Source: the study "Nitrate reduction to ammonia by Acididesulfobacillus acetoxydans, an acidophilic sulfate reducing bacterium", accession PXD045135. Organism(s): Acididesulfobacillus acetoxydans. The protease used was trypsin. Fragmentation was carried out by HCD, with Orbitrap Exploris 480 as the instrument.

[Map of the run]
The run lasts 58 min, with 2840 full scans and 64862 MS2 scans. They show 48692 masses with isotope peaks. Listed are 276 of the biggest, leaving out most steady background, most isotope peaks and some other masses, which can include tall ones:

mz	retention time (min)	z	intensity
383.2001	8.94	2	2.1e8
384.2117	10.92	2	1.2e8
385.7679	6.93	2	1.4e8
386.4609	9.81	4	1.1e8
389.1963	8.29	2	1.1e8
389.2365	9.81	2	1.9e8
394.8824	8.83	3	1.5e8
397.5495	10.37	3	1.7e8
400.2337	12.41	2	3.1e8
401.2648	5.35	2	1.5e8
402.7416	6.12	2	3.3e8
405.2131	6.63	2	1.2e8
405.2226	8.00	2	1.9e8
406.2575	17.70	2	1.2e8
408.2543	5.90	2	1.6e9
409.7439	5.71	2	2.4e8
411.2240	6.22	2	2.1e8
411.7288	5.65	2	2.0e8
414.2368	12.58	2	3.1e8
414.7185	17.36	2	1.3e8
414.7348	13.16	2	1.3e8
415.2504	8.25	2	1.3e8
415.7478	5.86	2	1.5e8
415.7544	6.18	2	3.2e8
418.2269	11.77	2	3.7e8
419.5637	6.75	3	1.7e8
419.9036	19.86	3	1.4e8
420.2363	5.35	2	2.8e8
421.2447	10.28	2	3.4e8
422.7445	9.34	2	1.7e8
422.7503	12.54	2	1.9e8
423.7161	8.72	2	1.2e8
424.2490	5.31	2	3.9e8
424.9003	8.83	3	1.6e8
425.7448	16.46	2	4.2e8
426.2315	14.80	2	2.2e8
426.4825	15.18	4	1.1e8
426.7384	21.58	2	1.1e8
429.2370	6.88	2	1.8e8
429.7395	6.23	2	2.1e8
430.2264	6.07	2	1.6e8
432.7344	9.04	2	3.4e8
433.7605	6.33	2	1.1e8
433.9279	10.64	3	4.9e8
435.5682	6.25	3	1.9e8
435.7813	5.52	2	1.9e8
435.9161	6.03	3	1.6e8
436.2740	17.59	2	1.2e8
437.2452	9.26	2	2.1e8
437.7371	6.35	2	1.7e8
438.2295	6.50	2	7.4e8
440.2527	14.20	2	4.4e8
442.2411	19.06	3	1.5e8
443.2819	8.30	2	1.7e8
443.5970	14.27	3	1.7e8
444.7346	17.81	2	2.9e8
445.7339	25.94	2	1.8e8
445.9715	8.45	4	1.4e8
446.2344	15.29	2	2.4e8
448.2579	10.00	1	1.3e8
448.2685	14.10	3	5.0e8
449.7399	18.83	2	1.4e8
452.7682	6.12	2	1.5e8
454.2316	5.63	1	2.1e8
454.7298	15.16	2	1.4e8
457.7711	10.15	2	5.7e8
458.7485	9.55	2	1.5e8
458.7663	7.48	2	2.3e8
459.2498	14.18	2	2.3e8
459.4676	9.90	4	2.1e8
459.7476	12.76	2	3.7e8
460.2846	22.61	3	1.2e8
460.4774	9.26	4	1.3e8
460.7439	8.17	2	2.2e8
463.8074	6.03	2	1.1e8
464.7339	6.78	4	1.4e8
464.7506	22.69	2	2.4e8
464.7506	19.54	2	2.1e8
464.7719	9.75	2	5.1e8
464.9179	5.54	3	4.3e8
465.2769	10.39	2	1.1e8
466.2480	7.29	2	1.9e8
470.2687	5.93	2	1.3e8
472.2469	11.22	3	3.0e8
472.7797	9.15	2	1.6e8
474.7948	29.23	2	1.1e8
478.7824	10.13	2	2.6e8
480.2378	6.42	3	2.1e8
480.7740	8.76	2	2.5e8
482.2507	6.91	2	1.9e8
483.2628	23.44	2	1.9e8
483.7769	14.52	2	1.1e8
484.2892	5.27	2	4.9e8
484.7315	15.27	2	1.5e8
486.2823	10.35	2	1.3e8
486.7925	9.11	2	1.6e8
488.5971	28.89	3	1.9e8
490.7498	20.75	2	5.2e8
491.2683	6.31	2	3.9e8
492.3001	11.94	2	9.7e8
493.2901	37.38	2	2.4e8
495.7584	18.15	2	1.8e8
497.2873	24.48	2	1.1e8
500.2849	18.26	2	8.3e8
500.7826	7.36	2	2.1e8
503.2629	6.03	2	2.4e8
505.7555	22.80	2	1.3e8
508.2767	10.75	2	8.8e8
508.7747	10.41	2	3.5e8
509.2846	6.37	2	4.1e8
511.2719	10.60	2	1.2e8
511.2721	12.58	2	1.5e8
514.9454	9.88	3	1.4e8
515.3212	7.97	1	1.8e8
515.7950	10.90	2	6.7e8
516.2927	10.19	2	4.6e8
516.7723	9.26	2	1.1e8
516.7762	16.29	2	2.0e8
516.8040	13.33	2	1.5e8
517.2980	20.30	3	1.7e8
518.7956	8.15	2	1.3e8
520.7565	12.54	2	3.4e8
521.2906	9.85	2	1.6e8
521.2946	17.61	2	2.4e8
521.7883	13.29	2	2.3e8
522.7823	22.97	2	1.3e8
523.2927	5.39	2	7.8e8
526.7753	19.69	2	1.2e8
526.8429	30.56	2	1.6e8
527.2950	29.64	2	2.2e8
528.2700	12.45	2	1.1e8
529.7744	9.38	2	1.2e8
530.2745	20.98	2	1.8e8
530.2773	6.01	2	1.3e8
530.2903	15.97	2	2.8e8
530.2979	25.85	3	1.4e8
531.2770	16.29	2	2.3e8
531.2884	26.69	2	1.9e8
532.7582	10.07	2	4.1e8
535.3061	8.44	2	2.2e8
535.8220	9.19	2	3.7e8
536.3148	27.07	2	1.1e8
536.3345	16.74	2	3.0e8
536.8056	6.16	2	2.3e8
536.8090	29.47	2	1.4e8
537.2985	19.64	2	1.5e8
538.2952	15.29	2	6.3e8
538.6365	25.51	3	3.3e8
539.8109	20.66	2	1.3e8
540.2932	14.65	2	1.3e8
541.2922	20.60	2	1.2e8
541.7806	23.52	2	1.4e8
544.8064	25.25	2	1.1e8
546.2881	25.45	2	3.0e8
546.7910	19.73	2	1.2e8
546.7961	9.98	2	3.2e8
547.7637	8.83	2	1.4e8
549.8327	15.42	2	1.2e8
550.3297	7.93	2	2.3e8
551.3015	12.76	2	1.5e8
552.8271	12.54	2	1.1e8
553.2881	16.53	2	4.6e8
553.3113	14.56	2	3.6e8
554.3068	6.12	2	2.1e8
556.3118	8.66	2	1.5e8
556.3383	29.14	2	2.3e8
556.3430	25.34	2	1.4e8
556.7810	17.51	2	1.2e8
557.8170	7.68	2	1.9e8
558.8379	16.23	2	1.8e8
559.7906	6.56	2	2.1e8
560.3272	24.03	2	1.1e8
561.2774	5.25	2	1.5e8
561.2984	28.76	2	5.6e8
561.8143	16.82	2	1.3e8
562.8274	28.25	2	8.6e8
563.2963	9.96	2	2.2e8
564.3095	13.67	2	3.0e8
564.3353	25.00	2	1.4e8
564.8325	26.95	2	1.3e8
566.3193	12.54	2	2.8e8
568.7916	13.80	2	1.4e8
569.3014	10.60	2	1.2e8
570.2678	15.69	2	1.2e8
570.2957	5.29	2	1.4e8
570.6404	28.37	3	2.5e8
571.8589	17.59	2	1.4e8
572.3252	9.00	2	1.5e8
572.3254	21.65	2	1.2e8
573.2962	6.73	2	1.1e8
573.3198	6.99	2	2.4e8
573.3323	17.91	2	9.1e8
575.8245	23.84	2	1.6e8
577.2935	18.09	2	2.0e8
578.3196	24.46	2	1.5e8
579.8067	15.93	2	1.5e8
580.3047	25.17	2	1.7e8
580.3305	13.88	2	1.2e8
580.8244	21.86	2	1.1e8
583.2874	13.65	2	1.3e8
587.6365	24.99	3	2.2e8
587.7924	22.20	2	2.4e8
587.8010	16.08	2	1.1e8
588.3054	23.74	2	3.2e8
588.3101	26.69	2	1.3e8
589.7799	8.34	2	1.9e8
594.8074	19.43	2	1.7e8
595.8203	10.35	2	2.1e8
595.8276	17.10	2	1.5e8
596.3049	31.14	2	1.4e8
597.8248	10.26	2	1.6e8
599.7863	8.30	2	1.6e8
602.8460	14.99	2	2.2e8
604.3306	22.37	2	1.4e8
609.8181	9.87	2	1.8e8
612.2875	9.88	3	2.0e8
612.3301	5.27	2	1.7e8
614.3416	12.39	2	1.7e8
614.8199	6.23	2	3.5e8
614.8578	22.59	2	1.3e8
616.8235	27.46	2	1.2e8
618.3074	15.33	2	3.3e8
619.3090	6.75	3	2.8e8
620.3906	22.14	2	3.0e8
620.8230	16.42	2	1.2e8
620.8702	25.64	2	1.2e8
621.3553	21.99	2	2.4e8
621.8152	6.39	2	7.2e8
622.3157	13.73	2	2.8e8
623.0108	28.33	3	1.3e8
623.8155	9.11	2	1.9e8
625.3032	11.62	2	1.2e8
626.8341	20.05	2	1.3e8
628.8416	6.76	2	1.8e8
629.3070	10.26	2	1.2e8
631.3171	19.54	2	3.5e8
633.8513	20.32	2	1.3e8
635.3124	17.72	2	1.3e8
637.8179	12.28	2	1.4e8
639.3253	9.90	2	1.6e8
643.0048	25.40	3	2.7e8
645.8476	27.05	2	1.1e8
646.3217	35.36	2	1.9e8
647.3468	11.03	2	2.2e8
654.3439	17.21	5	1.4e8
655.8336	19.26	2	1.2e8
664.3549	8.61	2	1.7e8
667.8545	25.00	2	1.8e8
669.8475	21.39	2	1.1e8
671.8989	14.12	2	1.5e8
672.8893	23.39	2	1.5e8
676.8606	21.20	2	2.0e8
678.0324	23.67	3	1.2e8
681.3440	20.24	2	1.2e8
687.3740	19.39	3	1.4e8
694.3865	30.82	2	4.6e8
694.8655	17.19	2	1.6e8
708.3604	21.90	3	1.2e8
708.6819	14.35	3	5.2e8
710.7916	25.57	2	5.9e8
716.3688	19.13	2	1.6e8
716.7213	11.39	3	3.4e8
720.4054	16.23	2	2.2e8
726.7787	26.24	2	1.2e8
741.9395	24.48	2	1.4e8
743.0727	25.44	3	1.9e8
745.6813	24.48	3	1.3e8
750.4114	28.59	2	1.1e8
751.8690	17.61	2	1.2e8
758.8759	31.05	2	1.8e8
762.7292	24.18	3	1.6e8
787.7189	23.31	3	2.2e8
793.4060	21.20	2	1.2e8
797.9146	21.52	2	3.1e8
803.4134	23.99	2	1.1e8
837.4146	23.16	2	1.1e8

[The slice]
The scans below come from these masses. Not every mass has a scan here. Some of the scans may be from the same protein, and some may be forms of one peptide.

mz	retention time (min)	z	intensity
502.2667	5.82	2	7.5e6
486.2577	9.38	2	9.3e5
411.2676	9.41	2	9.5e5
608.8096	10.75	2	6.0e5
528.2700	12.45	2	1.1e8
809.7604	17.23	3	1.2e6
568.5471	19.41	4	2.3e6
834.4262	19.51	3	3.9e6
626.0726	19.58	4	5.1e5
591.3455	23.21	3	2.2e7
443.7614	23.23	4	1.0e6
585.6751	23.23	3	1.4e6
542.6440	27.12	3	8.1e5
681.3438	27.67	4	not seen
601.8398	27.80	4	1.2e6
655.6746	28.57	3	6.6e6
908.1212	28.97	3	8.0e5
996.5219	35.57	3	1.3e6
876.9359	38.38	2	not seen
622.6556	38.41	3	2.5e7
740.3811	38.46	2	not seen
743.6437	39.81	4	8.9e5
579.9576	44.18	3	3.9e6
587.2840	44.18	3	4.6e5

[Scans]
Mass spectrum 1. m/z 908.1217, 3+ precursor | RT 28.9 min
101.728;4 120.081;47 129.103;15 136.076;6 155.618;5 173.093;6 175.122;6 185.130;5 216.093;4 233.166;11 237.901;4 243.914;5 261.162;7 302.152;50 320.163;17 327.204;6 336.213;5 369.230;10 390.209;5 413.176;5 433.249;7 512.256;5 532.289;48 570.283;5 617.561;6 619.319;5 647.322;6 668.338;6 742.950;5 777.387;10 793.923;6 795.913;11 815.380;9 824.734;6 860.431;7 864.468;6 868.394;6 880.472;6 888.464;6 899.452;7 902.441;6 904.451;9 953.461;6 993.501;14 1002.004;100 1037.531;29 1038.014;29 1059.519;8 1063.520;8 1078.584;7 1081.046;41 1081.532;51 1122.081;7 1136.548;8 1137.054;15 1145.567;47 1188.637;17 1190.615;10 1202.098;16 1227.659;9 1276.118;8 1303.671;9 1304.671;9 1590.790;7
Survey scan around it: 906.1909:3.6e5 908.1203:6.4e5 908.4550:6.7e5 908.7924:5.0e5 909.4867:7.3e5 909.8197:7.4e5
Plausible peptides:
- ATFIESAPWESSIDGKVKEDYPPR	0.99
Source protein: Dimethyl sulfoxide reductase DmsA (DEACI_1722, A0A8S0WHC7)
Identified fragments: 175.122: y1+ | 369.230: y3+ | 532.289: y4+ | 647.322: y5+ | 904.451: y7+ | 1188.637: y10+ | 1303.671: y11+ | 1590.790: y14+ | 795.913: y14++ | 953.461: y16++ | 1002.004: y17++ | 1037.531: y18++ | 1081.046: y19++ | 1145.567: y20++ | 1202.098: y21++ | 173.093: b2+ | 320.163: b3+ | 433.249: b4+ | 860.431: b16++ | 993.501: y17-NH3++ | 1136.548: y20-H2O++ | 1137.054: y20-NH3++ | 302.152: b3-H2O+ | 902.441: precursor-NH3+++ | 233.166: internal FI-CO | 261.162: internal FI | 120.081: imm(F) | 136.076: imm(Y) | 1304.671: y11+ M+1

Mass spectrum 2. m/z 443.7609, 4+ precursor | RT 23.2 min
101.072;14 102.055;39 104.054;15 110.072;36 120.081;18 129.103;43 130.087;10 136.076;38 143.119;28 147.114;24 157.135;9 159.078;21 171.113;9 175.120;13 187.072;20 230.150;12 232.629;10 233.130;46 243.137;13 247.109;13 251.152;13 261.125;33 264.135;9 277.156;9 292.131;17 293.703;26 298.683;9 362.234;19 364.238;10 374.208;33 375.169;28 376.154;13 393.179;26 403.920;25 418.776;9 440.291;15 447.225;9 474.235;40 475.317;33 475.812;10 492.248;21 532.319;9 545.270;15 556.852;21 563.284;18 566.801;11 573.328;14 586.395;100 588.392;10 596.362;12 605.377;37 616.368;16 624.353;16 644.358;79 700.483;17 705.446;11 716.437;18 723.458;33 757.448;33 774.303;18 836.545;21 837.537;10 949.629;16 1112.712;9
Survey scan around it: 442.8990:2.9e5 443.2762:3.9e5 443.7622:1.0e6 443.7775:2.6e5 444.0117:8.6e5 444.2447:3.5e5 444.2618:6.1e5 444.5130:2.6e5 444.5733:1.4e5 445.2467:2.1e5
Plausible peptides:
- QYTVAPYLIHPLTKK	0.99
Source protein: Dimethyl sulfoxide reductase DmsA (DEACI_1722, A0A8S0WHC7)
Identified fragments: 147.114: y1+ | 586.395: y5+ | 293.703: y5++ | 723.458: y6+ | 362.234: y6++ | 836.545: y7+ | 418.776: y7++ | 949.629: y8+ | 475.317: y8++ | 556.852: y9++ | 605.377: y10++ | 403.920: y10+++ | 292.131: b2+ | 393.179: b3+ | 492.248: b4+ | 563.284: b5+ | 129.103: y1-H2O+ | 130.087: y1-NH3+ | 705.446: y6-H2O+ | 596.362: y10-H2O++ | 375.169: b3-H2O+ | 376.154: b3-NH3+ | 474.235: b4-H2O+ | 545.270: b5-H2O+ | 101.072: a1+ | 264.135: a2+ | 143.119: internal VA-CO | 171.113: internal VA | 230.150: internal TK | 233.130: internal PY-CO | 251.152: internal IH | 261.125: internal PY | 277.156: internal YL | 364.238: internal LIH | 374.208: internal PYL | 440.291: internal PLTK | 624.353: internal PYLIH | 110.072: imm(H) | 136.076: imm(Y)

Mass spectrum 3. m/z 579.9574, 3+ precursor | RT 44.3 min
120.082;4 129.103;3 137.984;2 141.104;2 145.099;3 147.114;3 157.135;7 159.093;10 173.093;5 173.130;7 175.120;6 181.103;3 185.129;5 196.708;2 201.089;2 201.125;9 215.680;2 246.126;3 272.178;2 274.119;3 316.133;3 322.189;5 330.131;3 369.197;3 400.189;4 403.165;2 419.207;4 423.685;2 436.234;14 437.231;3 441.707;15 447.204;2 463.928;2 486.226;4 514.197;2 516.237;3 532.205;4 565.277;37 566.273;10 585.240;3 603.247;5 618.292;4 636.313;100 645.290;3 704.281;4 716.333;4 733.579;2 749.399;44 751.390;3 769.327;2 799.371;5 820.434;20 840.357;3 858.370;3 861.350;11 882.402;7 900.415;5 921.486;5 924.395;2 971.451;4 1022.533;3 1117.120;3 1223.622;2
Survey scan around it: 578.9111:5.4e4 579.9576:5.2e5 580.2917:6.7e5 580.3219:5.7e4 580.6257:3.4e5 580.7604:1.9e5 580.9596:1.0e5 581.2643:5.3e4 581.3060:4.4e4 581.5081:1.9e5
Plausible peptides:
- ISWEEATTAIAENFR	0.99
Source protein: Dimethyl sulfoxide reductase DmsA (DEACI_1722, A0A8S0WHC7)
Identified fragments: 175.120: y1+ | 322.189: y2+ | 436.234: y3+ | 565.277: y4+ | 636.313: y5+ | 749.399: y6+ | 820.434: y7+ | 921.486: y8+ | 1022.533: y9+ | 201.125: b2+ | 645.290: b5+ | 716.333: b6+ | 419.207: y3-NH3+ | 369.197: b3-H2O+ | 799.371: b7-H2O+ | 900.415: b8-H2O+ | 971.451: b9-H2O+ | 173.130: a2+ | 145.099: internal AT-CO | 157.135: internal AI-CO | 173.093: internal AT | 185.129: internal AI | 201.089: internal EA | 246.126: internal SW-CO | 274.119: internal SW | 316.133: internal WE | 330.131: internal EEA | 403.165: internal SWE | 532.205: internal SWEE | 120.082: imm(F) | 159.093: imm(W)

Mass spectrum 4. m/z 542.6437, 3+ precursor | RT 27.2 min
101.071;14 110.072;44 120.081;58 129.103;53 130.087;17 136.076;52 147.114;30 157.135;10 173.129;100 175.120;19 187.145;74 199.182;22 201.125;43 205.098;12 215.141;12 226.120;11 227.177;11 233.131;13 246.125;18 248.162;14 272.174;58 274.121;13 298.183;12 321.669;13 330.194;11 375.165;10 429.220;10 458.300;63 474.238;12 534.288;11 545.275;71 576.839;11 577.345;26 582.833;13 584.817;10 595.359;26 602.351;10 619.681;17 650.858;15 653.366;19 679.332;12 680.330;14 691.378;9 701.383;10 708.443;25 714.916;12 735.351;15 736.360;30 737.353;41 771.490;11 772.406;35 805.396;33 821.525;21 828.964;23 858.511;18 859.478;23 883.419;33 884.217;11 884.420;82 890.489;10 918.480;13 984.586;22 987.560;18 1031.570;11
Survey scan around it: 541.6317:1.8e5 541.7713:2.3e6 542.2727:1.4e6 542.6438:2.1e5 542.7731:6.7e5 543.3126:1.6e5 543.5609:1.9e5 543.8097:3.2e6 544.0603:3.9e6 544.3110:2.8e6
Plausible peptides:
- QYT[Dehydrated]VAPYLIHPLTK	0.80
Source protein: Dimethyl sulfoxide reductase DmsA (DEACI_1722, A0A8S0WHC7), if the peptide is right
Identified fragments: 147.114: y1+ | 248.162: y2+ | 458.300: y4+ | 595.359: y5+ | 298.183: y5++ | 708.443: y6+ | 821.525: y7+ | 984.586: y8+ | 576.839: y10++ | 375.165: b3+ | 474.238: b4+ | 545.275: b5+ | 805.396: b7+ | 918.480: b8+ | 1031.570: b9+ | 584.817: b10++ | 129.103: y1-H2O+ | 130.087: y1-NH3+ | 577.345: y5-H2O+ | 274.121: b2-H2O+ | 101.071: a1+ | 110.072: imm(H) | 136.076: imm(Y)

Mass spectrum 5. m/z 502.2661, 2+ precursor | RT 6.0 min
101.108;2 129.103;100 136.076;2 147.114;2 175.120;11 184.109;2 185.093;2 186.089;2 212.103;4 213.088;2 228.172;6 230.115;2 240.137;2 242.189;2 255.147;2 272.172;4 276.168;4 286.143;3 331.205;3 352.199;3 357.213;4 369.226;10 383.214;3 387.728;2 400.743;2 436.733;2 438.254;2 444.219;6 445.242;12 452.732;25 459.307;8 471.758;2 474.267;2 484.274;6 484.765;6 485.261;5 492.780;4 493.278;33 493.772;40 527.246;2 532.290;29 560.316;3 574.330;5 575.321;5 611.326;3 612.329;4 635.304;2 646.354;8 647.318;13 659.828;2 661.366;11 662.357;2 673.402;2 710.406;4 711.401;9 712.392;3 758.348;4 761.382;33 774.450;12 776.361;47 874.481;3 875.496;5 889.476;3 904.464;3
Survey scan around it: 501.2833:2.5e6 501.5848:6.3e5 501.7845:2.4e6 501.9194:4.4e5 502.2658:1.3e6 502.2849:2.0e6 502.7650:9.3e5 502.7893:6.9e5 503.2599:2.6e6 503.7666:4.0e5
Relative to scan 1, this peptide measures about 1718.83 Da lighter. Shared peaks include scan 1's y1+, y3+, y4+, y5+ and y7+.
Plausible peptides:
- VKEDYPPR	0.99
Source protein: Dimethyl sulfoxide reductase DmsA (DEACI_1722, A0A8S0WHC7)
Identified fragments: 175.120: y1+ | 272.172: y2+ | 369.226: y3+ | 532.290: y4+ | 647.318: y5+ | 776.361: y6+ | 904.464: y7+ | 452.732: y7++ | 228.172: b2+ | 357.213: b3+ | 635.304: b5+ | 255.147: y2-NH3+ | 352.199: y3-NH3+ | 758.348: y6-H2O+ | 444.219: y7-NH3++ | 101.108: imm(K) | 136.076: imm(Y)

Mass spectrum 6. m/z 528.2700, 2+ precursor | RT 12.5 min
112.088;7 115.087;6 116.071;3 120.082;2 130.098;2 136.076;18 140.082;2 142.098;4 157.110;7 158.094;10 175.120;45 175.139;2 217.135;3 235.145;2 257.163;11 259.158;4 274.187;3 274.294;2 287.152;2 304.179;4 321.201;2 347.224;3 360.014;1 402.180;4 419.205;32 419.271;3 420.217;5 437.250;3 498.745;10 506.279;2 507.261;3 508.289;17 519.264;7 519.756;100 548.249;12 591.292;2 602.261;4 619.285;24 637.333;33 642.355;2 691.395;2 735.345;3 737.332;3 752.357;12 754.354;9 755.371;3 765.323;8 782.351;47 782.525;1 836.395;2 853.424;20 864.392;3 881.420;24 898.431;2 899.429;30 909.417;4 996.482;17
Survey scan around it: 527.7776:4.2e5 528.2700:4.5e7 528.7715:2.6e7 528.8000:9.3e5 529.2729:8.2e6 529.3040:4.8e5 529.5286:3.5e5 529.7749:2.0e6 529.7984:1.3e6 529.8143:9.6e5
Plausible peptides:
- RFDEAYVR	0.99
Source protein: Dimethyl sulfoxide reductase DmsA (DEACI_1722, A0A8S0WHC7)
Identified fragments: 175.120: y1+ | 274.187: y2+ | 437.250: y3+ | 508.289: y4+ | 637.333: y5+ | 752.357: y6+ | 899.429: y7+ | 304.179: b2+ | 419.205: b3+ | 548.249: b4+ | 619.285: b5+ | 782.351: b6+ | 881.420: b7+ | 157.110: y1-H2O+ | 158.094: y1-NH3+ | 257.163: y2-NH3+ | 287.152: b2-NH3+ | 402.180: b3-NH3+ | 602.261: b5-NH3+ | 765.323: b6-NH3+ | 864.392: b7-NH3+ | 591.292: a5+ | 754.354: a6+ | 853.424: a7+ | 519.264: precursor-H2O++ | 519.756: precursor-NH3++ | 112.088: imm(R-NH3) | 120.082: imm(F) | 136.076: imm(Y)

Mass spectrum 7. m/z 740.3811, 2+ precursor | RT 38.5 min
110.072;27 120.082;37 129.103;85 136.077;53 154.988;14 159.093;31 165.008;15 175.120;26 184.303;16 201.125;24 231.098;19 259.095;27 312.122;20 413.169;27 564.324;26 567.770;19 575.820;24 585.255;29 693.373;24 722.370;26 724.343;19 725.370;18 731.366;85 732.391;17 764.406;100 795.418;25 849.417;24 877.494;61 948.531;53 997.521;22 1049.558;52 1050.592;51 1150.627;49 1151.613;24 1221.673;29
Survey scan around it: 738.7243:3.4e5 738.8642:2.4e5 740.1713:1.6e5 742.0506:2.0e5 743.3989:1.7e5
Plausible peptides:
- EEATTAIAENFRK	0.99
Source protein: Dimethyl sulfoxide reductase DmsA (DEACI_1722, A0A8S0WHC7)
Identified fragments: 564.324: y4+ | 693.373: y5+ | 764.406: y6+ | 877.494: y7+ | 948.531: y8+ | 1049.558: y9+ | 1150.627: y10+ | 575.820: y10++ | 1221.673: y11+ | 259.095: b2+ | 129.103: y1-H2O+ | 312.122: b3-H2O+ | 413.169: b4-H2O+ | 585.255: b6-H2O+ | 231.098: a2+ | 731.366: precursor-H2O++ | 120.082: imm(F)

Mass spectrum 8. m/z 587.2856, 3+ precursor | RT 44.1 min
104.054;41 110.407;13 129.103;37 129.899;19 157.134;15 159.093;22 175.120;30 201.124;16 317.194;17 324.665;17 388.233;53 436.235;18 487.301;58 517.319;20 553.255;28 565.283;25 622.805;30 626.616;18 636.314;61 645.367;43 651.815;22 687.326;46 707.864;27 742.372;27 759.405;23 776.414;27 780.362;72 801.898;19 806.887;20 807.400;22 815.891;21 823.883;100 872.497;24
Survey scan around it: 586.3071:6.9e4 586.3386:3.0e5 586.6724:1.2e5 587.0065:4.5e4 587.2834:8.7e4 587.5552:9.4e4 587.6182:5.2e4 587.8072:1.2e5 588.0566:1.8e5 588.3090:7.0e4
Relative to scan 3, the neutral mass is about 21.98 Da heavier. Shared peaks include scan 3's b2+, y1+, y3+, y4+ and y5+.
Plausible peptides:
- ISWEEATTAIAENFR plus a sodium ion in place of a proton (+21.982 Da), site not determined	0.90
Source protein: Dimethyl sulfoxide reductase DmsA (DEACI_1722, A0A8S0WHC7)
Identified fragments: 175.120: y1+ | 436.235: y3+ | 565.283: y4+ | 636.314: y5+ | 622.805: y11++ | 687.326: y12++ | 780.362: y13++ | 823.883: y14++ | 201.124: b2+ | 159.093: imm(W)

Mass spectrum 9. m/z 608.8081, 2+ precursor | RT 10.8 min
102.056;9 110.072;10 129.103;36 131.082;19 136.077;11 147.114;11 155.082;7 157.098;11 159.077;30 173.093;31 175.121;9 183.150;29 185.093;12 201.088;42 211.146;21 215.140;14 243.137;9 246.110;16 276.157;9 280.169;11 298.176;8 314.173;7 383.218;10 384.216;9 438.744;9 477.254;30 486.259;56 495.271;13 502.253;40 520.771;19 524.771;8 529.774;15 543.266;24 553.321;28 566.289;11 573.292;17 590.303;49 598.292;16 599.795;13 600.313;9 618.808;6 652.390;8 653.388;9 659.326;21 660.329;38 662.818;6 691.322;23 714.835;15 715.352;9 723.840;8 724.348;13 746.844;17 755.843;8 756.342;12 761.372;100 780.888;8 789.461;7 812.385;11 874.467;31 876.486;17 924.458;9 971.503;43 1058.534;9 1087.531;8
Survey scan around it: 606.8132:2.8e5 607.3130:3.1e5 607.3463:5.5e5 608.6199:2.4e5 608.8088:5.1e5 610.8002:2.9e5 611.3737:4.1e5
Plausible peptides:
- SASPLTSAPEEK	0.99
Source protein: Dimethyl sulfoxide reductase DmsA (DEACI_1722, A0A8S0WHC7)
Identified fragments: 147.114: y1+ | 276.157: y2+ | 502.253: y4+ | 573.292: y5+ | 660.329: y6+ | 761.372: y7+ | 971.503: y9+ | 486.259: y9++ | 1058.534: y10+ | 529.774: y10++ | 159.077: b2+ | 246.110: b3+ | 129.103: y1-H2O+ | 477.254: y9-H2O++ | 520.771: y10-H2O++ | 131.082: a2+ | 157.098: internal SP-CO | 183.150: internal PL-CO | 185.093: internal SP | 211.146: internal PL | 215.140: internal LT | 280.169: internal SPL-H2O | 298.176: internal SPL | 102.056: imm(E)

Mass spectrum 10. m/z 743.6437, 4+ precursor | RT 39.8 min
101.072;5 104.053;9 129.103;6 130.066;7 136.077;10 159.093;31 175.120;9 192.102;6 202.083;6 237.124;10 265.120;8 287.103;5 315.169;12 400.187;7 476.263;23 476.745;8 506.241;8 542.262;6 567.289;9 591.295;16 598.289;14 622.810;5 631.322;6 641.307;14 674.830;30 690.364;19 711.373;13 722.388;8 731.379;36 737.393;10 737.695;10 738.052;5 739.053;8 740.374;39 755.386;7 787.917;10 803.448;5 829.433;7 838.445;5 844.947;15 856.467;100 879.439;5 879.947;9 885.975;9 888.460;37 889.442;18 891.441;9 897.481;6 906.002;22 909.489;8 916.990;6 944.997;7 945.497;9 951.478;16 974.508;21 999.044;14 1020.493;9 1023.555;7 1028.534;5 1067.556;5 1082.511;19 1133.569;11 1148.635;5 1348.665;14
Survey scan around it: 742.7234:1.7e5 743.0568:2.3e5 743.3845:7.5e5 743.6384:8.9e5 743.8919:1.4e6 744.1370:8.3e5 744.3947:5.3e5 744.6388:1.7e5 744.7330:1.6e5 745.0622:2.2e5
Plausible peptides:
- YTPTAAAADLWVPIRPGTDTALVDGMIR	0.90
Source protein: Dimethyl sulfoxide reductase DmsA (DEACI_1722, A0A8S0WHC7)
Identified fragments: 175.120: y1+ | 476.263: y4+ | 591.295: y5+ | 690.364: y6+ | 803.448: y7+ | 856.467: y16++ | 906.002: y17++ | 999.044: y18++ | 265.120: b2+ | 897.481: y17-NH3++ | 237.124: a2+ | 315.169: internal TAAA | 104.053: imm(M) | 136.077: imm(Y) | 159.093: imm(W)
Probably mixed in: VFEHQVPGGMISNLISQLEEQKAMER (4+), giving 506.241: y4+ | 641.307: b5+ | 740.374: b6+ | 891.441: y7+ | 951.478: b9+ | 1082.511: b10+ | 1133.569: y9+ | 1348.665: y11+

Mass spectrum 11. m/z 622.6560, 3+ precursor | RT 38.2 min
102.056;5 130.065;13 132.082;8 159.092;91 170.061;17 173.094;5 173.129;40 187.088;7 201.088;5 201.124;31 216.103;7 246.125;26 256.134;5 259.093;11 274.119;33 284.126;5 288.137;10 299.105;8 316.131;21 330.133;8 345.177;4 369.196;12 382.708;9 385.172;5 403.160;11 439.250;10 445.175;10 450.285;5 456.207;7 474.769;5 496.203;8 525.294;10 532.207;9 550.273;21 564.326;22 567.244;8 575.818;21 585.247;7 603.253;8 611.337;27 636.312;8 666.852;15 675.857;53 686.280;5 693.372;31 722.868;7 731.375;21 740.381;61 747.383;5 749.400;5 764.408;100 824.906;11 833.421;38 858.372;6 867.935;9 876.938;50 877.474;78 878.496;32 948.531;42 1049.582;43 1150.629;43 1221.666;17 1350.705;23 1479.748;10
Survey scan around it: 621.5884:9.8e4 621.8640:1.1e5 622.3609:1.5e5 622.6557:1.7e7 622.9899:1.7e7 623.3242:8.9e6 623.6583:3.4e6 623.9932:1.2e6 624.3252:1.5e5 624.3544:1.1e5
Relative to scan 3, the neutral mass is about 128.10 Da heavier. The peaks in common include scan 3's b2+. Shifted by that mass: scan 3's y2+ to 450.285 (y3+ here), y3+ to 564.326 (y4+ here), y4+ to 693.372 (y5+ here), y5+ to 764.408 (y6+ here), y7+ to 948.531 (y8+ here).
Plausible peptides:
- ISWEEATTAIAENFRK	0.99
Source protein: Dimethyl sulfoxide reductase DmsA (DEACI_1722, A0A8S0WHC7)
Identified fragments: 450.285: y3+ | 564.326: y4+ | 693.372: y5+ | 764.408: y6+ | 382.708: y6++ | 439.250: y7++ | 948.531: y8+ | 474.769: y8++ | 1049.582: y9+ | 525.294: y9++ | 1150.629: y10+ | 575.818: y10++ | 1221.666: y11+ | 611.337: y11++ | 1350.705: y12+ | 675.857: y12++ | 1479.748: y13+ | 740.381: y13++ | 833.421: y14++ | 876.938: y15++ | 201.124: b2+ | 747.383: y6-NH3+ | 666.852: y12-H2O++ | 731.375: y13-H2O++ | 824.906: y14-NH3++ | 867.935: y15-H2O++ | 369.196: b3-H2O+ | 173.129: a2+ | 173.094: internal AT | 201.088: internal EA | 246.125: internal SW-CO | 259.093: internal EE | 274.119: internal SW | 288.137: internal WE-CO | 316.131: internal WE | 330.133: internal EEA | 345.177: internal ATTA | 445.175: internal WEE | 532.207: internal SWEE | 102.056: imm(E) | 159.092: imm(W)

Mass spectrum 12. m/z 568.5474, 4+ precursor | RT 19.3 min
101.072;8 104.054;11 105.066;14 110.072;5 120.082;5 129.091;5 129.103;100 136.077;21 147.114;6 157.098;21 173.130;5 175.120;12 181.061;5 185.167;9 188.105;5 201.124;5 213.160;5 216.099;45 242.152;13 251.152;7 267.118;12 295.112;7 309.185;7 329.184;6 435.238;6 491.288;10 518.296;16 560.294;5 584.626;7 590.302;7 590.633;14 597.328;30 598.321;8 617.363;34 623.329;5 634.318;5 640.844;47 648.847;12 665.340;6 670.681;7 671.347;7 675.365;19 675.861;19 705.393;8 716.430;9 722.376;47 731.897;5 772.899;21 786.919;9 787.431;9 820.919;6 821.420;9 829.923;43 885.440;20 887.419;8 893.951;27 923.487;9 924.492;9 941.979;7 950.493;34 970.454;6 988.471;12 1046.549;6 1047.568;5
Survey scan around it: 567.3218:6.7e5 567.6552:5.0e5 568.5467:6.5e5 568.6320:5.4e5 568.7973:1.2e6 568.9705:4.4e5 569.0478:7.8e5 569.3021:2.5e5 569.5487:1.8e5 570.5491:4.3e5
Plausible peptides:
- GVSQLQNTYSPDRVKYPYR	0.99
Source protein: Dimethyl sulfoxide reductase DmsA (DEACI_1722, A0A8S0WHC7)
Identified fragments: 175.120: y1+ | 435.238: y3+ | 491.288: y7++ | 597.328: y9++ | 640.844: y10++ | 722.376: y11++ | 772.899: y12++ | 829.923: y13++ | 893.951: y14++ | 950.493: y15++ | 157.098: b2+ | 820.919: y13-H2O++ | 885.440: y14-NH3++ | 941.979: y15-NH3++ | 129.103: a2+ | 188.105: internal SQ-CO | 216.099: internal SQ | 242.152: internal QL | 329.184: internal SQL | 101.072: imm(Q) | 136.077: imm(Y) | 821.420: y13-H2O++ M+1
Probably mixed in: MYLHLGGDTVVDQKK (3+), giving 147.114: y1+ | 295.112: b2+ | 518.296: y4+ | 617.363: y5+ | 716.430: y6+ | 1046.549: y10+

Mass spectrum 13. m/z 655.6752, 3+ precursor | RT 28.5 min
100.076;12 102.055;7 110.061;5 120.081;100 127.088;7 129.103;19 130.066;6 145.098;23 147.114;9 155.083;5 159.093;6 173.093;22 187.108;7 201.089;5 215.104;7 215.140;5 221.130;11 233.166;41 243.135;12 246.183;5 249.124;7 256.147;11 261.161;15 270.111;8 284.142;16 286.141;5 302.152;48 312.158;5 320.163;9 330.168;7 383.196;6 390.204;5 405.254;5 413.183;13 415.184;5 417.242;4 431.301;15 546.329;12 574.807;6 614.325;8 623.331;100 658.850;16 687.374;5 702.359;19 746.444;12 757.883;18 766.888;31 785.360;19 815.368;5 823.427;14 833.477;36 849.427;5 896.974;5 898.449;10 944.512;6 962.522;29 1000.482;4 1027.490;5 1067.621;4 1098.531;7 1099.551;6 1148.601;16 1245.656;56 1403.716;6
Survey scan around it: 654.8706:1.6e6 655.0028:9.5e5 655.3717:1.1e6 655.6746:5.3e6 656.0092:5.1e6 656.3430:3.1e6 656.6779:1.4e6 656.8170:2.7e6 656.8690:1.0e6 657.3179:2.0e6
Compared with scan 1, the neutral mass is about 757.34 Da lighter. Shared peaks include that scan's b2+ and b3+. Shifted by that mass, divided by the ion's charge: scan 1's y7+ to 147.114 (y1+ here), y10+ to 431.301 (y4+ here), y11+ to 546.329 (y5+ here), y14++ to 417.242 (y8++ here), y17++ to 623.331 (y11++ here).
Plausible peptides:
- ATFIESAPWESSIDGKVK	0.99
Source protein: Dimethyl sulfoxide reductase DmsA (DEACI_1722, A0A8S0WHC7)
Identified fragments: 147.114: y1+ | 246.183: y2+ | 431.301: y4+ | 546.329: y5+ | 746.444: y7+ | 833.477: y8+ | 417.242: y8++ | 962.522: y9+ | 1148.601: y10+ | 574.807: y10++ | 1245.656: y11+ | 623.331: y11++ | 658.850: y12++ | 1403.716: y13+ | 702.359: y13++ | 766.888: y14++ | 823.427: y15++ | 173.093: b2+ | 320.163: b3+ | 129.103: y1-H2O+ | 944.512: y9-H2O+ | 614.325: y11-H2O++ | 757.883: y14-H2O++ | 155.083: b2-H2O+ | 302.152: b3-H2O+ | 145.098: a2+ | 215.140: internal IE-CO | 221.130: internal TF-CO | 233.166: internal FI-CO | 243.135: internal IE | 249.124: internal TF | 256.147: internal PW-CO | 261.161: internal FI | 284.142: internal PW | 286.141: internal IDG | 312.158: internal IES-H2O | 330.168: internal IES | 390.204: internal FIE | 413.183: internal PWE | 102.055: imm(E) | 120.081: imm(F) | 159.093: imm(W)

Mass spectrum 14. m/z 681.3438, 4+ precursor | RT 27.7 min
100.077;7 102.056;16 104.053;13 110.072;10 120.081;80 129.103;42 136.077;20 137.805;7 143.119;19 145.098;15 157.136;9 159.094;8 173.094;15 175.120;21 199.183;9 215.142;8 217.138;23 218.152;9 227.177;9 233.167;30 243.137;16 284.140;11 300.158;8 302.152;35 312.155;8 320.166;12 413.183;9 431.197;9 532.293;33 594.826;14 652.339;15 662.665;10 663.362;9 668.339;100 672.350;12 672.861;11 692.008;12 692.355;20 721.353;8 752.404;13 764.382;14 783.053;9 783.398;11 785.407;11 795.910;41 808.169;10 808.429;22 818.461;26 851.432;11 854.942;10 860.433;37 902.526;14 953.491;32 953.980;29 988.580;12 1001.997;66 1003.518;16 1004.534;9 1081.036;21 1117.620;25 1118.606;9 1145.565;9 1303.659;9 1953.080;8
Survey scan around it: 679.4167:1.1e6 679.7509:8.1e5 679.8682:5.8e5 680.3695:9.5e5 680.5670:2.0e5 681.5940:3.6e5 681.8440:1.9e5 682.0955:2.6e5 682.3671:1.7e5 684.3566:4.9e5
Same neutral mass as scan 1, at another charge. Shared peaks include that scan's b3+, y1+, y4+, y11+, y14++, y17++, y19++ and y20++.
Plausible peptides:
- ATFIESAPWESSIDGKVKEDYPPR	0.99
Source protein: Dimethyl sulfoxide reductase DmsA (DEACI_1722, A0A8S0WHC7)
Identified fragments: 175.120: y1+ | 532.293: y4+ | 302.152: y7+++ | 1003.518: y8+ | 594.826: y10++ | 1303.659: y11+ | 652.339: y11++ | 752.404: y13++ | 795.910: y14++ | 860.433: y15++ | 953.491: y16++ | 1001.997: y17++ | 668.339: y17+++ | 692.008: y18+++ | 1081.036: y19++ | 1145.565: y20++ | 173.094: b2+ | 320.166: b3+ | 851.432: y15-H2O++ | 145.098: a2+ | 215.142: internal IE-CO | 243.137: internal IE | 284.140: internal PW | 413.183: internal PWE | 102.056: imm(E) | 120.081: imm(F) | 136.077: imm(Y) | 159.094: imm(W)

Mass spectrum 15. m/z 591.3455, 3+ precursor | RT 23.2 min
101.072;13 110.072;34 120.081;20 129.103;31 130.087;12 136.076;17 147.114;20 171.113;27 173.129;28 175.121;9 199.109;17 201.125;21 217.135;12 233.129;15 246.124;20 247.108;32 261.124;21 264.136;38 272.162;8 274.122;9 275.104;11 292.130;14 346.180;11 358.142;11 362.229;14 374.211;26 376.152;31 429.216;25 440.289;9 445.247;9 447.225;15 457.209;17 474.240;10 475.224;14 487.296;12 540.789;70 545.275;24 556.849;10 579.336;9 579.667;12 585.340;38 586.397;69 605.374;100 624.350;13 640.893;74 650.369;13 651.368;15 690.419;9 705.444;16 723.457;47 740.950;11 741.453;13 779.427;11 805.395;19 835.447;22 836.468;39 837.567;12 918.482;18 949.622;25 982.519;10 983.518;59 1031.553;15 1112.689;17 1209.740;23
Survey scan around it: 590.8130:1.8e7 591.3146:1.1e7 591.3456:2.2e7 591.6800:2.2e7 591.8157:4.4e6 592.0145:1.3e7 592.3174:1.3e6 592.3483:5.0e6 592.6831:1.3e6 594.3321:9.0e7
The same neutral mass as scan 2, in a different charge state and at about the same time. Shared peaks include that scan's b2+, y1+, y5+, y6+, y6++, y8+, y9++ and y10++.
Plausible peptides:
- QYTVAPYLIHPLTKK	0.99
Source protein: Dimethyl sulfoxide reductase DmsA (DEACI_1722, A0A8S0WHC7)
Identified fragments: 147.114: y1+ | 586.397: y5+ | 723.457: y6+ | 362.229: y6++ | 949.622: y8+ | 1112.689: y9+ | 556.849: y9++ | 1209.740: y10+ | 605.374: y10++ | 640.893: y11++ | 740.950: y13++ | 292.130: b2+ | 129.103: y1-H2O+ | 130.087: y1-NH3+ | 705.444: y6-H2O+ | 274.122: b2-H2O+ | 275.104: b2-NH3+ | 376.152: b3-NH3+ | 474.240: b4-H2O+ | 475.224: b4-NH3+ | 545.275: b5-H2O+ | 805.395: b7-H2O+ | 918.482: b8-H2O+ | 1031.553: b9-H2O+ | 101.072: a1+ | 264.136: a2+ | 585.340: precursor-H2O+++ | 171.113: internal VA | 173.129: internal TV-CO | 201.125: internal TV | 233.129: internal PY-CO | 261.124: internal PY | 272.162: internal TVA | 374.211: internal PYL | 440.289: internal PLTK | 445.247: internal APYL | 487.296: internal PYLI | 624.350: internal PYLIH | 110.072: imm(H) | 136.076: imm(Y) | 741.453: y13++ M+1
Probably mixed in: TPFGQFQTVR (2+), giving 175.121: y1+ | 199.109: b2+ | 346.180: b3+ | 650.369: y5+ | 835.447: y7+ | 982.519: y8+

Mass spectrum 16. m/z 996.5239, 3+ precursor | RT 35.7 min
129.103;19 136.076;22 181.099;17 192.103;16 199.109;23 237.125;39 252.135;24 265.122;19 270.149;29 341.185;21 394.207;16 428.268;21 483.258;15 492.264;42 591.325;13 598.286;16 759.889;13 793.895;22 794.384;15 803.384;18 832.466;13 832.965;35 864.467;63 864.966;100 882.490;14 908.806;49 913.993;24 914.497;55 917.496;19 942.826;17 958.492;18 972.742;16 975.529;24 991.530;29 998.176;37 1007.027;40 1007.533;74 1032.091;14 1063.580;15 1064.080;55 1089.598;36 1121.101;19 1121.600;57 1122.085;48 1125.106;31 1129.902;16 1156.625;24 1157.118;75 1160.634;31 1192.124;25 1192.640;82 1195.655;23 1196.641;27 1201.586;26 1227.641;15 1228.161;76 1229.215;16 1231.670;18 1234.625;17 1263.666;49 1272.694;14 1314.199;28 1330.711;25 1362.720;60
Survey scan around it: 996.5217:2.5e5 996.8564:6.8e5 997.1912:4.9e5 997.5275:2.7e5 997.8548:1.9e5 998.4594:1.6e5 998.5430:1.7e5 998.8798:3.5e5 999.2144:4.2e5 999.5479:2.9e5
Compared with scan 10, the neutral mass is about 16.00 Da heavier. The peaks in common include that scan's b2+. Shifted by that mass, divided by the ion's charge: that scan's y4+ to 492.264, y16++ to 864.467, y17++ to 913.993, y18++ to 1007.027.
Plausible peptides:
- YTPTAAAADLWVPIRPGTDTALVDGM[Oxidation]IR	0.90
Source protein: Dimethyl sulfoxide reductase DmsA (DEACI_1722, A0A8S0WHC7)
Identified fragments: 492.264: y4+ | 991.530: y9+ | 864.467: y16++ | 913.993: y17++ | 1007.027: y18++ | 1063.580: y19++ | 1121.101: y20++ | 1156.625: y21++ | 1192.124: y22++ | 1227.641: y23++ | 265.122: b2+ | 832.466: y16-CH4SO++ | 1195.655: y23-CH4SO++ | 237.125: a2+ | 136.076: imm(Y) | 864.966: y16++ M+1 | 1007.533: y18++ M+1

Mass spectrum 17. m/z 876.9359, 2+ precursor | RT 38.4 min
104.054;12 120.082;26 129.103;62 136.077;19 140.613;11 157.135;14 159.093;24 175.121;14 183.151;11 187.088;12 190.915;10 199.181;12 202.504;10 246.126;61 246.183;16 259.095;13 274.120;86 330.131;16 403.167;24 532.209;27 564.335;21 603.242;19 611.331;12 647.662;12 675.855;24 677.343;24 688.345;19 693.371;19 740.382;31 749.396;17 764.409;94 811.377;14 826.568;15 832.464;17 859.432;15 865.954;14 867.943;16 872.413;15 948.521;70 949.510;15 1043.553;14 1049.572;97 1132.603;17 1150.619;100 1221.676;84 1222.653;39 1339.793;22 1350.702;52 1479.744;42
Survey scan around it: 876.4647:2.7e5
Compared with scan 11, the neutral mass is about 113.09 Da lighter. The peaks in common include scan 11's y9+, y10+, y11+, y11++, y12+, y12++, y13+ and y13++.
Plausible peptides:
- SWEEATTAIAENFRK	0.99
Source protein: Dimethyl sulfoxide reductase DmsA (DEACI_1722, A0A8S0WHC7)
Identified fragments: 564.335: y4+ | 693.371: y5+ | 764.409: y6+ | 948.521: y8+ | 1049.572: y9+ | 1150.619: y10+ | 1221.676: y11+ | 611.331: y11++ | 1350.702: y12+ | 675.855: y12++ | 1479.744: y13+ | 740.382: y13++ | 274.120: b2+ | 403.167: b3+ | 532.209: b4+ | 603.242: b5+ | 129.103: y1-H2O+ | 1132.603: y10-H2O+ | 246.126: a2+ | 259.095: internal EE | 330.131: internal EEA | 120.082: imm(F) | 159.093: imm(W)

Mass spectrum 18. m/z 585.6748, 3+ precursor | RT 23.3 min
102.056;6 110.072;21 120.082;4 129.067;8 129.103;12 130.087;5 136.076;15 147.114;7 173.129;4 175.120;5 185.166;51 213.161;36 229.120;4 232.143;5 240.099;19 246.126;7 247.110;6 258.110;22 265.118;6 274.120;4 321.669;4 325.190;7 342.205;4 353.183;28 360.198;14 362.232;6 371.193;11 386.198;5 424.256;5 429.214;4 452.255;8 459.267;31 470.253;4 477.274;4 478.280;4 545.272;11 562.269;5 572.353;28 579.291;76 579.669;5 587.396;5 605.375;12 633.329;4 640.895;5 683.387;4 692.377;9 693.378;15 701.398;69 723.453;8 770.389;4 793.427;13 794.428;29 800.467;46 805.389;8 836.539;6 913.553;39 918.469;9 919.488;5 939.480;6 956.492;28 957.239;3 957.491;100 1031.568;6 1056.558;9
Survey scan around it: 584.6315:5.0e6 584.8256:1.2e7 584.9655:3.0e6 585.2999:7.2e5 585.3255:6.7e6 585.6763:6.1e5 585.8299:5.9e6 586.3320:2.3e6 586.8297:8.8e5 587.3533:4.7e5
Compared with scan 2, the neutral mass is about 17.01 Da lighter. Recurring here: scan 2's y1+, y6+, y6++, y7+ and y10++.
Plausible peptides:
- [Gln->pyro-Glu]-QYTVAPYLIHPLTKK	0.90
Source protein: Dimethyl sulfoxide reductase DmsA (DEACI_1722, A0A8S0WHC7)
Identified fragments: 147.114: y1+ | 723.453: y6+ | 362.232: y6++ | 836.539: y7+ | 605.375: y10++ | 640.895: y11++ | 129.103: y1-H2O+ | 130.087: y1-NH3+ | 247.110: a2+ | 579.669: precursor-H2O+++ | 110.072: imm(H) | 136.076: imm(Y)
Probably mixed in: EQLVEIVQGR (2+), giving 175.120: y1+ | 232.143: y2+ | 258.110: b2+ | 371.193: b3+ | 459.267: y4+ | 572.353: y5+ | 701.398: y6+ | 800.467: y7+ | 913.553: y8+

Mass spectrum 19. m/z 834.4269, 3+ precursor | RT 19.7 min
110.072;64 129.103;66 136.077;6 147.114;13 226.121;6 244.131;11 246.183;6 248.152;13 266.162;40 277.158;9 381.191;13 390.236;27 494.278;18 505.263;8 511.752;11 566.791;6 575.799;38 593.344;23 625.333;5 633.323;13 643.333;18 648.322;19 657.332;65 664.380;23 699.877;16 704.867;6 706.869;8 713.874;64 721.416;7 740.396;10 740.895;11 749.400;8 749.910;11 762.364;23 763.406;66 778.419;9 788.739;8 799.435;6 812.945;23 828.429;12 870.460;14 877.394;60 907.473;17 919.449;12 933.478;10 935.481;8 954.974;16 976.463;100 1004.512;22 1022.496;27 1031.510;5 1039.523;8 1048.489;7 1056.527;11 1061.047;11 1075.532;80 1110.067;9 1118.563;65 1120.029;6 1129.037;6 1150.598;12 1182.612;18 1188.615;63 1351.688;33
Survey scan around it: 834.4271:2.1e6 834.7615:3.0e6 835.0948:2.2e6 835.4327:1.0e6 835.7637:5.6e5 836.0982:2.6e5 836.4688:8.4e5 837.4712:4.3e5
Plausible peptides:
- HKDIVAGGEDKYLVVDEQDGSVK	0.99
Source protein: Dimethyl sulfoxide reductase DmsA (DEACI_1722, A0A8S0WHC7)
Identified fragments: 147.114: y1+ | 246.183: y2+ | 390.236: y4+ | 505.263: y5+ | 633.323: y6+ | 762.364: y7+ | 877.394: y8+ | 976.463: y9+ | 1075.532: y10+ | 1188.615: y11+ | 1351.688: y12+ | 740.396: y13++ | 919.449: y17++ | 954.974: y18++ | 1004.512: y19++ | 1061.047: y20++ | 1118.563: y21++ | 1182.612: y22++ | 788.739: y22+++ | 266.162: b2+ | 381.191: b3+ | 494.278: b4+ | 593.344: b5+ | 664.380: b6+ | 778.419: b8+ | 907.473: b9+ | 1022.496: b10+ | 511.752: b10++ | 1150.598: b11+ | 575.799: b11++ | 657.332: b12++ | 713.874: b13++ | 763.406: b14++ | 812.945: b15++ | 870.460: b16++ | 1056.527: b19++ | 129.103: y1-H2O+ | 244.131: y5-H2O++ | 248.152: b2-H2O+ | 566.791: b11-H2O++ | 648.322: b12-H2O++ | 704.867: b13-H2O++ | 1120.029: b21-NH3++ | 828.429: precursor-H2O+++ | 277.158: internal YL | 110.072: imm(H) | 136.077: imm(Y) | 740.895: y13++ M+1

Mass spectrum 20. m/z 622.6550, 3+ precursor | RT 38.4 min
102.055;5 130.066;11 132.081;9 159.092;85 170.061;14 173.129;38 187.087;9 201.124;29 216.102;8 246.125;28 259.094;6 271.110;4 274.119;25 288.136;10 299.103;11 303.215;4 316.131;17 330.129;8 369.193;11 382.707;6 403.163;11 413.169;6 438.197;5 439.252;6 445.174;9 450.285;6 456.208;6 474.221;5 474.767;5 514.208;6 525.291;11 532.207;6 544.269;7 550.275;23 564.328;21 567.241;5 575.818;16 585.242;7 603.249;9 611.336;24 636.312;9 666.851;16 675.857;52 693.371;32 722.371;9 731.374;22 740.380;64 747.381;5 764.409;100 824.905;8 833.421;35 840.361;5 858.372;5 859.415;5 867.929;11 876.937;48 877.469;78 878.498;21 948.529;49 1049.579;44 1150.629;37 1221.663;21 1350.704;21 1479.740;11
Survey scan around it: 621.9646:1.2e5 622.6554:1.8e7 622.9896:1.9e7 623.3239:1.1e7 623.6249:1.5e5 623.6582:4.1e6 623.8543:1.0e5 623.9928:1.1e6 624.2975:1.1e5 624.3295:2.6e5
Same precursor as scan 11 and at about the same time. Shared peaks include scan 11's y11+, y11++, y12+, y12++, y13+, y13++, y14++ and y15++.
Plausible peptides:
- ISWEEATTAIAENFRK	0.99
Source protein: Dimethyl sulfoxide reductase DmsA (DEACI_1722, A0A8S0WHC7)
Identified fragments: 303.215: y2+ | 450.285: y3+ | 564.328: y4+ | 693.371: y5+ | 764.409: y6+ | 382.707: y6++ | 439.252: y7++ | 948.529: y8+ | 474.767: y8++ | 1049.579: y9+ | 525.291: y9++ | 1150.629: y10+ | 575.818: y10++ | 1221.663: y11+ | 611.336: y11++ | 1350.704: y12+ | 675.857: y12++ | 1479.740: y13+ | 740.380: y13++ | 833.421: y14++ | 876.937: y15++ | 201.124: b2+ | 747.381: y6-NH3+ | 666.851: y12-H2O++ | 731.374: y13-H2O++ | 824.905: y14-NH3++ | 867.929: y15-H2O++ | 369.193: b3-H2O+ | 173.129: a2+ | 246.125: internal SW-CO | 259.094: internal EE | 274.119: internal SW | 288.136: internal WE-CO | 316.131: internal WE | 330.129: internal EEA | 403.163: internal SWE | 445.174: internal WEE | 532.207: internal SWEE | 102.055: imm(E) | 159.092: imm(W)

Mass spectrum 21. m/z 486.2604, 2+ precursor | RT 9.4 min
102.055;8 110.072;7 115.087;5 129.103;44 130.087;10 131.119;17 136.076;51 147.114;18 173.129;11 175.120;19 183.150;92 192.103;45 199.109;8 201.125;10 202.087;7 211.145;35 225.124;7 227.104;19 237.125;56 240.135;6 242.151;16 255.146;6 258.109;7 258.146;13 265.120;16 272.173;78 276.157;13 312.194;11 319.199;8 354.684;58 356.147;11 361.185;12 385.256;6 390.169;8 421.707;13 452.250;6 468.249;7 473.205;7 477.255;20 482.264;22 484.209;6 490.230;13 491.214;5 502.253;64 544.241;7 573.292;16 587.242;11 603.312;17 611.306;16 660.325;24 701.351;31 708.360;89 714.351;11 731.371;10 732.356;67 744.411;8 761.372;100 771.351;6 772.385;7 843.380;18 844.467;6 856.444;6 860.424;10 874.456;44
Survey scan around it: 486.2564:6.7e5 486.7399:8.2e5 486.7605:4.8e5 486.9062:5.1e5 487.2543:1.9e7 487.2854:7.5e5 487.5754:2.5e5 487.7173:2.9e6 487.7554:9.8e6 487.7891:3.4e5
Compared with scan 9, this peptide measures about 245.10 Da lighter. Recurring here: scan 9's y1+, y2+, y4+, y5+, y6+ and y7+.
Plausible peptides:
- PLTSAPEEK	0.99
Source protein: Dimethyl sulfoxide reductase DmsA (DEACI_1722, A0A8S0WHC7)
Identified fragments: 147.114: y1+ | 276.157: y2+ | 502.253: y4+ | 573.292: y5+ | 660.325: y6+ | 761.372: y7+ | 874.456: y8+ | 211.145: b2+ | 312.194: b3+ | 129.103: y1-H2O+ | 130.087: y1-NH3+ | 258.146: y2-H2O+ | 856.444: y8-H2O+ | 452.250: b5-H2O+ | 183.150: a2+ | 477.255: precursor-H2O++ | 356.147: internal PEE | 102.055: imm(E)

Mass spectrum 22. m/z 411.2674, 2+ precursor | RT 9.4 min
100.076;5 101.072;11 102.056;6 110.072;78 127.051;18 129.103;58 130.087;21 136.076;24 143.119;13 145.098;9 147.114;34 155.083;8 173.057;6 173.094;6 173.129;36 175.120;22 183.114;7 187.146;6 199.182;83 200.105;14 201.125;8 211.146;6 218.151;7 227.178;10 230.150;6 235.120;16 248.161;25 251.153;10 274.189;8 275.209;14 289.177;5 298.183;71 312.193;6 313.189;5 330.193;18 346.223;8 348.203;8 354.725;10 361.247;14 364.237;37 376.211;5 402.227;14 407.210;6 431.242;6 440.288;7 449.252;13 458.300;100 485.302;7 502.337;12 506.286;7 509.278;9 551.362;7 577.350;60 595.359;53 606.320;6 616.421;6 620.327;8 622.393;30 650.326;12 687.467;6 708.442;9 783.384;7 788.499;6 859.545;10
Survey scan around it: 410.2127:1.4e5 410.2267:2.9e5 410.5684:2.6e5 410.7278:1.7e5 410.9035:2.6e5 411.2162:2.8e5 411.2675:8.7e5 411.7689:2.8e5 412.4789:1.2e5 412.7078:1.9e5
Plausible peptides:
- LIHPLTK	0.99
Source protein: Dimethyl sulfoxide reductase DmsA (DEACI_1722, A0A8S0WHC7)
Identified fragments: 147.114: y1+ | 248.161: y2+ | 361.247: y3+ | 458.300: y4+ | 595.359: y5+ | 298.183: y5++ | 708.442: y6+ | 354.725: y6++ | 227.178: b2+ | 364.237: b3+ | 129.103: y1-H2O+ | 130.087: y1-NH3+ | 230.150: y2-H2O+ | 440.288: y4-H2O+ | 577.350: y5-H2O+ | 289.177: y5-H2O++ | 346.223: b3-H2O+ | 199.182: a2+ | 211.146: internal PL | 235.120: internal HP | 251.153: internal IH | 312.193: internal PLT | 348.203: internal IHP | 449.252: internal HPLT | 110.072: imm(H)

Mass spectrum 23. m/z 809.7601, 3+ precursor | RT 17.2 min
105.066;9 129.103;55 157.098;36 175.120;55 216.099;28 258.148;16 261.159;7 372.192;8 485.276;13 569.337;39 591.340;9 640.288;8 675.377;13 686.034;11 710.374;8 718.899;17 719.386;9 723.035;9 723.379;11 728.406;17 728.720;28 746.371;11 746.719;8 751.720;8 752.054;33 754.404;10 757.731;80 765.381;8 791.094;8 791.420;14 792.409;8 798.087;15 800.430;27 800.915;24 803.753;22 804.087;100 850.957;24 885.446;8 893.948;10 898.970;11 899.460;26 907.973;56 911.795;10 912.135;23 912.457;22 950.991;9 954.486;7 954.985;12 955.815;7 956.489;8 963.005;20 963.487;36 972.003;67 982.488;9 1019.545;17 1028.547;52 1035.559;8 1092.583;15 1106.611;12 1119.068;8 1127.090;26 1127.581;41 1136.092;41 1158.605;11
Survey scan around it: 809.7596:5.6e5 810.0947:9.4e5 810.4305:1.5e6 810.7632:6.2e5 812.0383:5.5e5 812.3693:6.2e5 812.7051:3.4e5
Relative to scan 12, this peptide measures about 156.10 Da heavier. Recurring here: that scan's b2+ and y1+. Shifted by that mass, divided by the ion's charge: that scan's y3+ to 591.340 (y4+ here), y7++ to 569.337 (y8++ here), y9++ to 675.377 (y10++ here), y10++ to 718.899 (y11++ here), y11++ to 800.430 (y12++ here).
Plausible peptides:
- GVSQLQNTYSPDRVKYPYRR	0.99
Source protein: Dimethyl sulfoxide reductase DmsA (DEACI_1722, A0A8S0WHC7)
Identified fragments: 175.120: y1+ | 591.340: y4+ | 754.404: y5+ | 569.337: y8++ | 675.377: y10++ | 718.899: y11++ | 800.430: y12++ | 850.957: y13++ | 907.973: y14++ | 972.003: y15++ | 1028.547: y16++ | 1092.583: y17++ | 728.720: y17+++ | 1136.092: y18++ | 757.731: y18+++ | 157.098: b2+ | 372.192: b4+ | 485.276: b5+ | 1127.090: b19++ | 710.374: y11-NH3++ | 791.420: y12-H2O++ | 898.970: y14-H2O++ | 899.460: y14-NH3++ | 963.005: y15-H2O++ | 963.487: y15-NH3++ | 1019.545: y16-H2O++ | 1127.581: y18-NH3++ | 129.103: a2+ | 803.753: precursor-H2O+++ | 804.087: precursor-NH3+++ | 216.099: internal SQ

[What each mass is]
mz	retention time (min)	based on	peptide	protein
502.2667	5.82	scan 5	VKEDYPPR	Dimethyl sulfoxide reductase DmsA (A0A8S0WHC7)
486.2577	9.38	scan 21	PLTSAPEEK	Dimethyl sulfoxide reductase DmsA (A0A8S0WHC7)
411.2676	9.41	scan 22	LIHPLTK	Dimethyl sulfoxide reductase DmsA (A0A8S0WHC7)
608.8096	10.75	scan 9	SASPLTSAPEEK	Dimethyl sulfoxide reductase DmsA (A0A8S0WHC7)
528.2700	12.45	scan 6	RFDEAYVR	Dimethyl sulfoxide reductase DmsA (A0A8S0WHC7)
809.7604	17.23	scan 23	GVSQLQNTYSPDRVKYPYRR	Dimethyl sulfoxide reductase DmsA (A0A8S0WHC7)
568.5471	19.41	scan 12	GVSQLQNTYSPDRVKYPYR	Dimethyl sulfoxide reductase DmsA (A0A8S0WHC7)
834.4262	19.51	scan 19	HKDIVAGGEDKYLVVDEQDGSVK	Dimethyl sulfoxide reductase DmsA (A0A8S0WHC7)
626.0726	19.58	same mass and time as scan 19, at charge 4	HKDIVAGGEDKYLVVDEQDGSVK	Dimethyl sulfoxide reductase DmsA (A0A8S0WHC7)
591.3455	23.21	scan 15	QYTVAPYLIHPLTKK	Dimethyl sulfoxide reductase DmsA (A0A8S0WHC7)
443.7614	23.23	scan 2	QYTVAPYLIHPLTKK	Dimethyl sulfoxide reductase DmsA (A0A8S0WHC7)
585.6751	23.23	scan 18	[Gln->pyro-Glu]-QYTVAPYLIHPLTKK	Dimethyl sulfoxide reductase DmsA (A0A8S0WHC7)
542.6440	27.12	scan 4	QYT[Dehydrated]VAPYLIHPLTK (uncertain)	Dimethyl sulfoxide reductase DmsA (A0A8S0WHC7), if the peptide is right
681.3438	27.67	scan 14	ATFIESAPWESSIDGKVKEDYPPR	Dimethyl sulfoxide reductase DmsA (A0A8S0WHC7)
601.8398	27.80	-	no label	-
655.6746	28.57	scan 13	ATFIESAPWESSIDGKVK	Dimethyl sulfoxide reductase DmsA (A0A8S0WHC7)
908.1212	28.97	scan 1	ATFIESAPWESSIDGKVKEDYPPR	Dimethyl sulfoxide reductase DmsA (A0A8S0WHC7)
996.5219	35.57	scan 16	YTPTAAAADLWVPIRPGTDTALVDGM[Oxidation]IR	Dimethyl sulfoxide reductase DmsA (A0A8S0WHC7)
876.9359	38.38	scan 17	SWEEATTAIAENFRK	Dimethyl sulfoxide reductase DmsA (A0A8S0WHC7)
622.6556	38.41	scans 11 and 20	ISWEEATTAIAENFRK	Dimethyl sulfoxide reductase DmsA (A0A8S0WHC7)
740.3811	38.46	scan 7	EEATTAIAENFRK	Dimethyl sulfoxide reductase DmsA (A0A8S0WHC7)
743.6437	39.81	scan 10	YTPTAAAADLWVPIRPGTDTALVDGMIR	Dimethyl sulfoxide reductase DmsA (A0A8S0WHC7)
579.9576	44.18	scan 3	ISWEEATTAIAENFR	Dimethyl sulfoxide reductase DmsA (A0A8S0WHC7)
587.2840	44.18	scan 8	ISWEEATTAIAENFR and a sodium ion in place of a proton (+21.982 Da), position not fixed by the fragments	Dimethyl sulfoxide reductase DmsA (A0A8S0WHC7)

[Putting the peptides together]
- Scans 1, 2, 3, 5, 6, 7, 8, 9, 10, 11, 12, 13, 14, 15, 16, 17, 18, 19, 20, 21, 22 and 23: 16 peptides of Dimethyl sulfoxide reductase DmsA (DEACI_1722, A0A8S0WHC7). These scans cover residues 37-48, 73-96, 101-120, 132-147, 270-297, 304-326 and 330-352 of its 826 residues. Scan 4 may belong here too.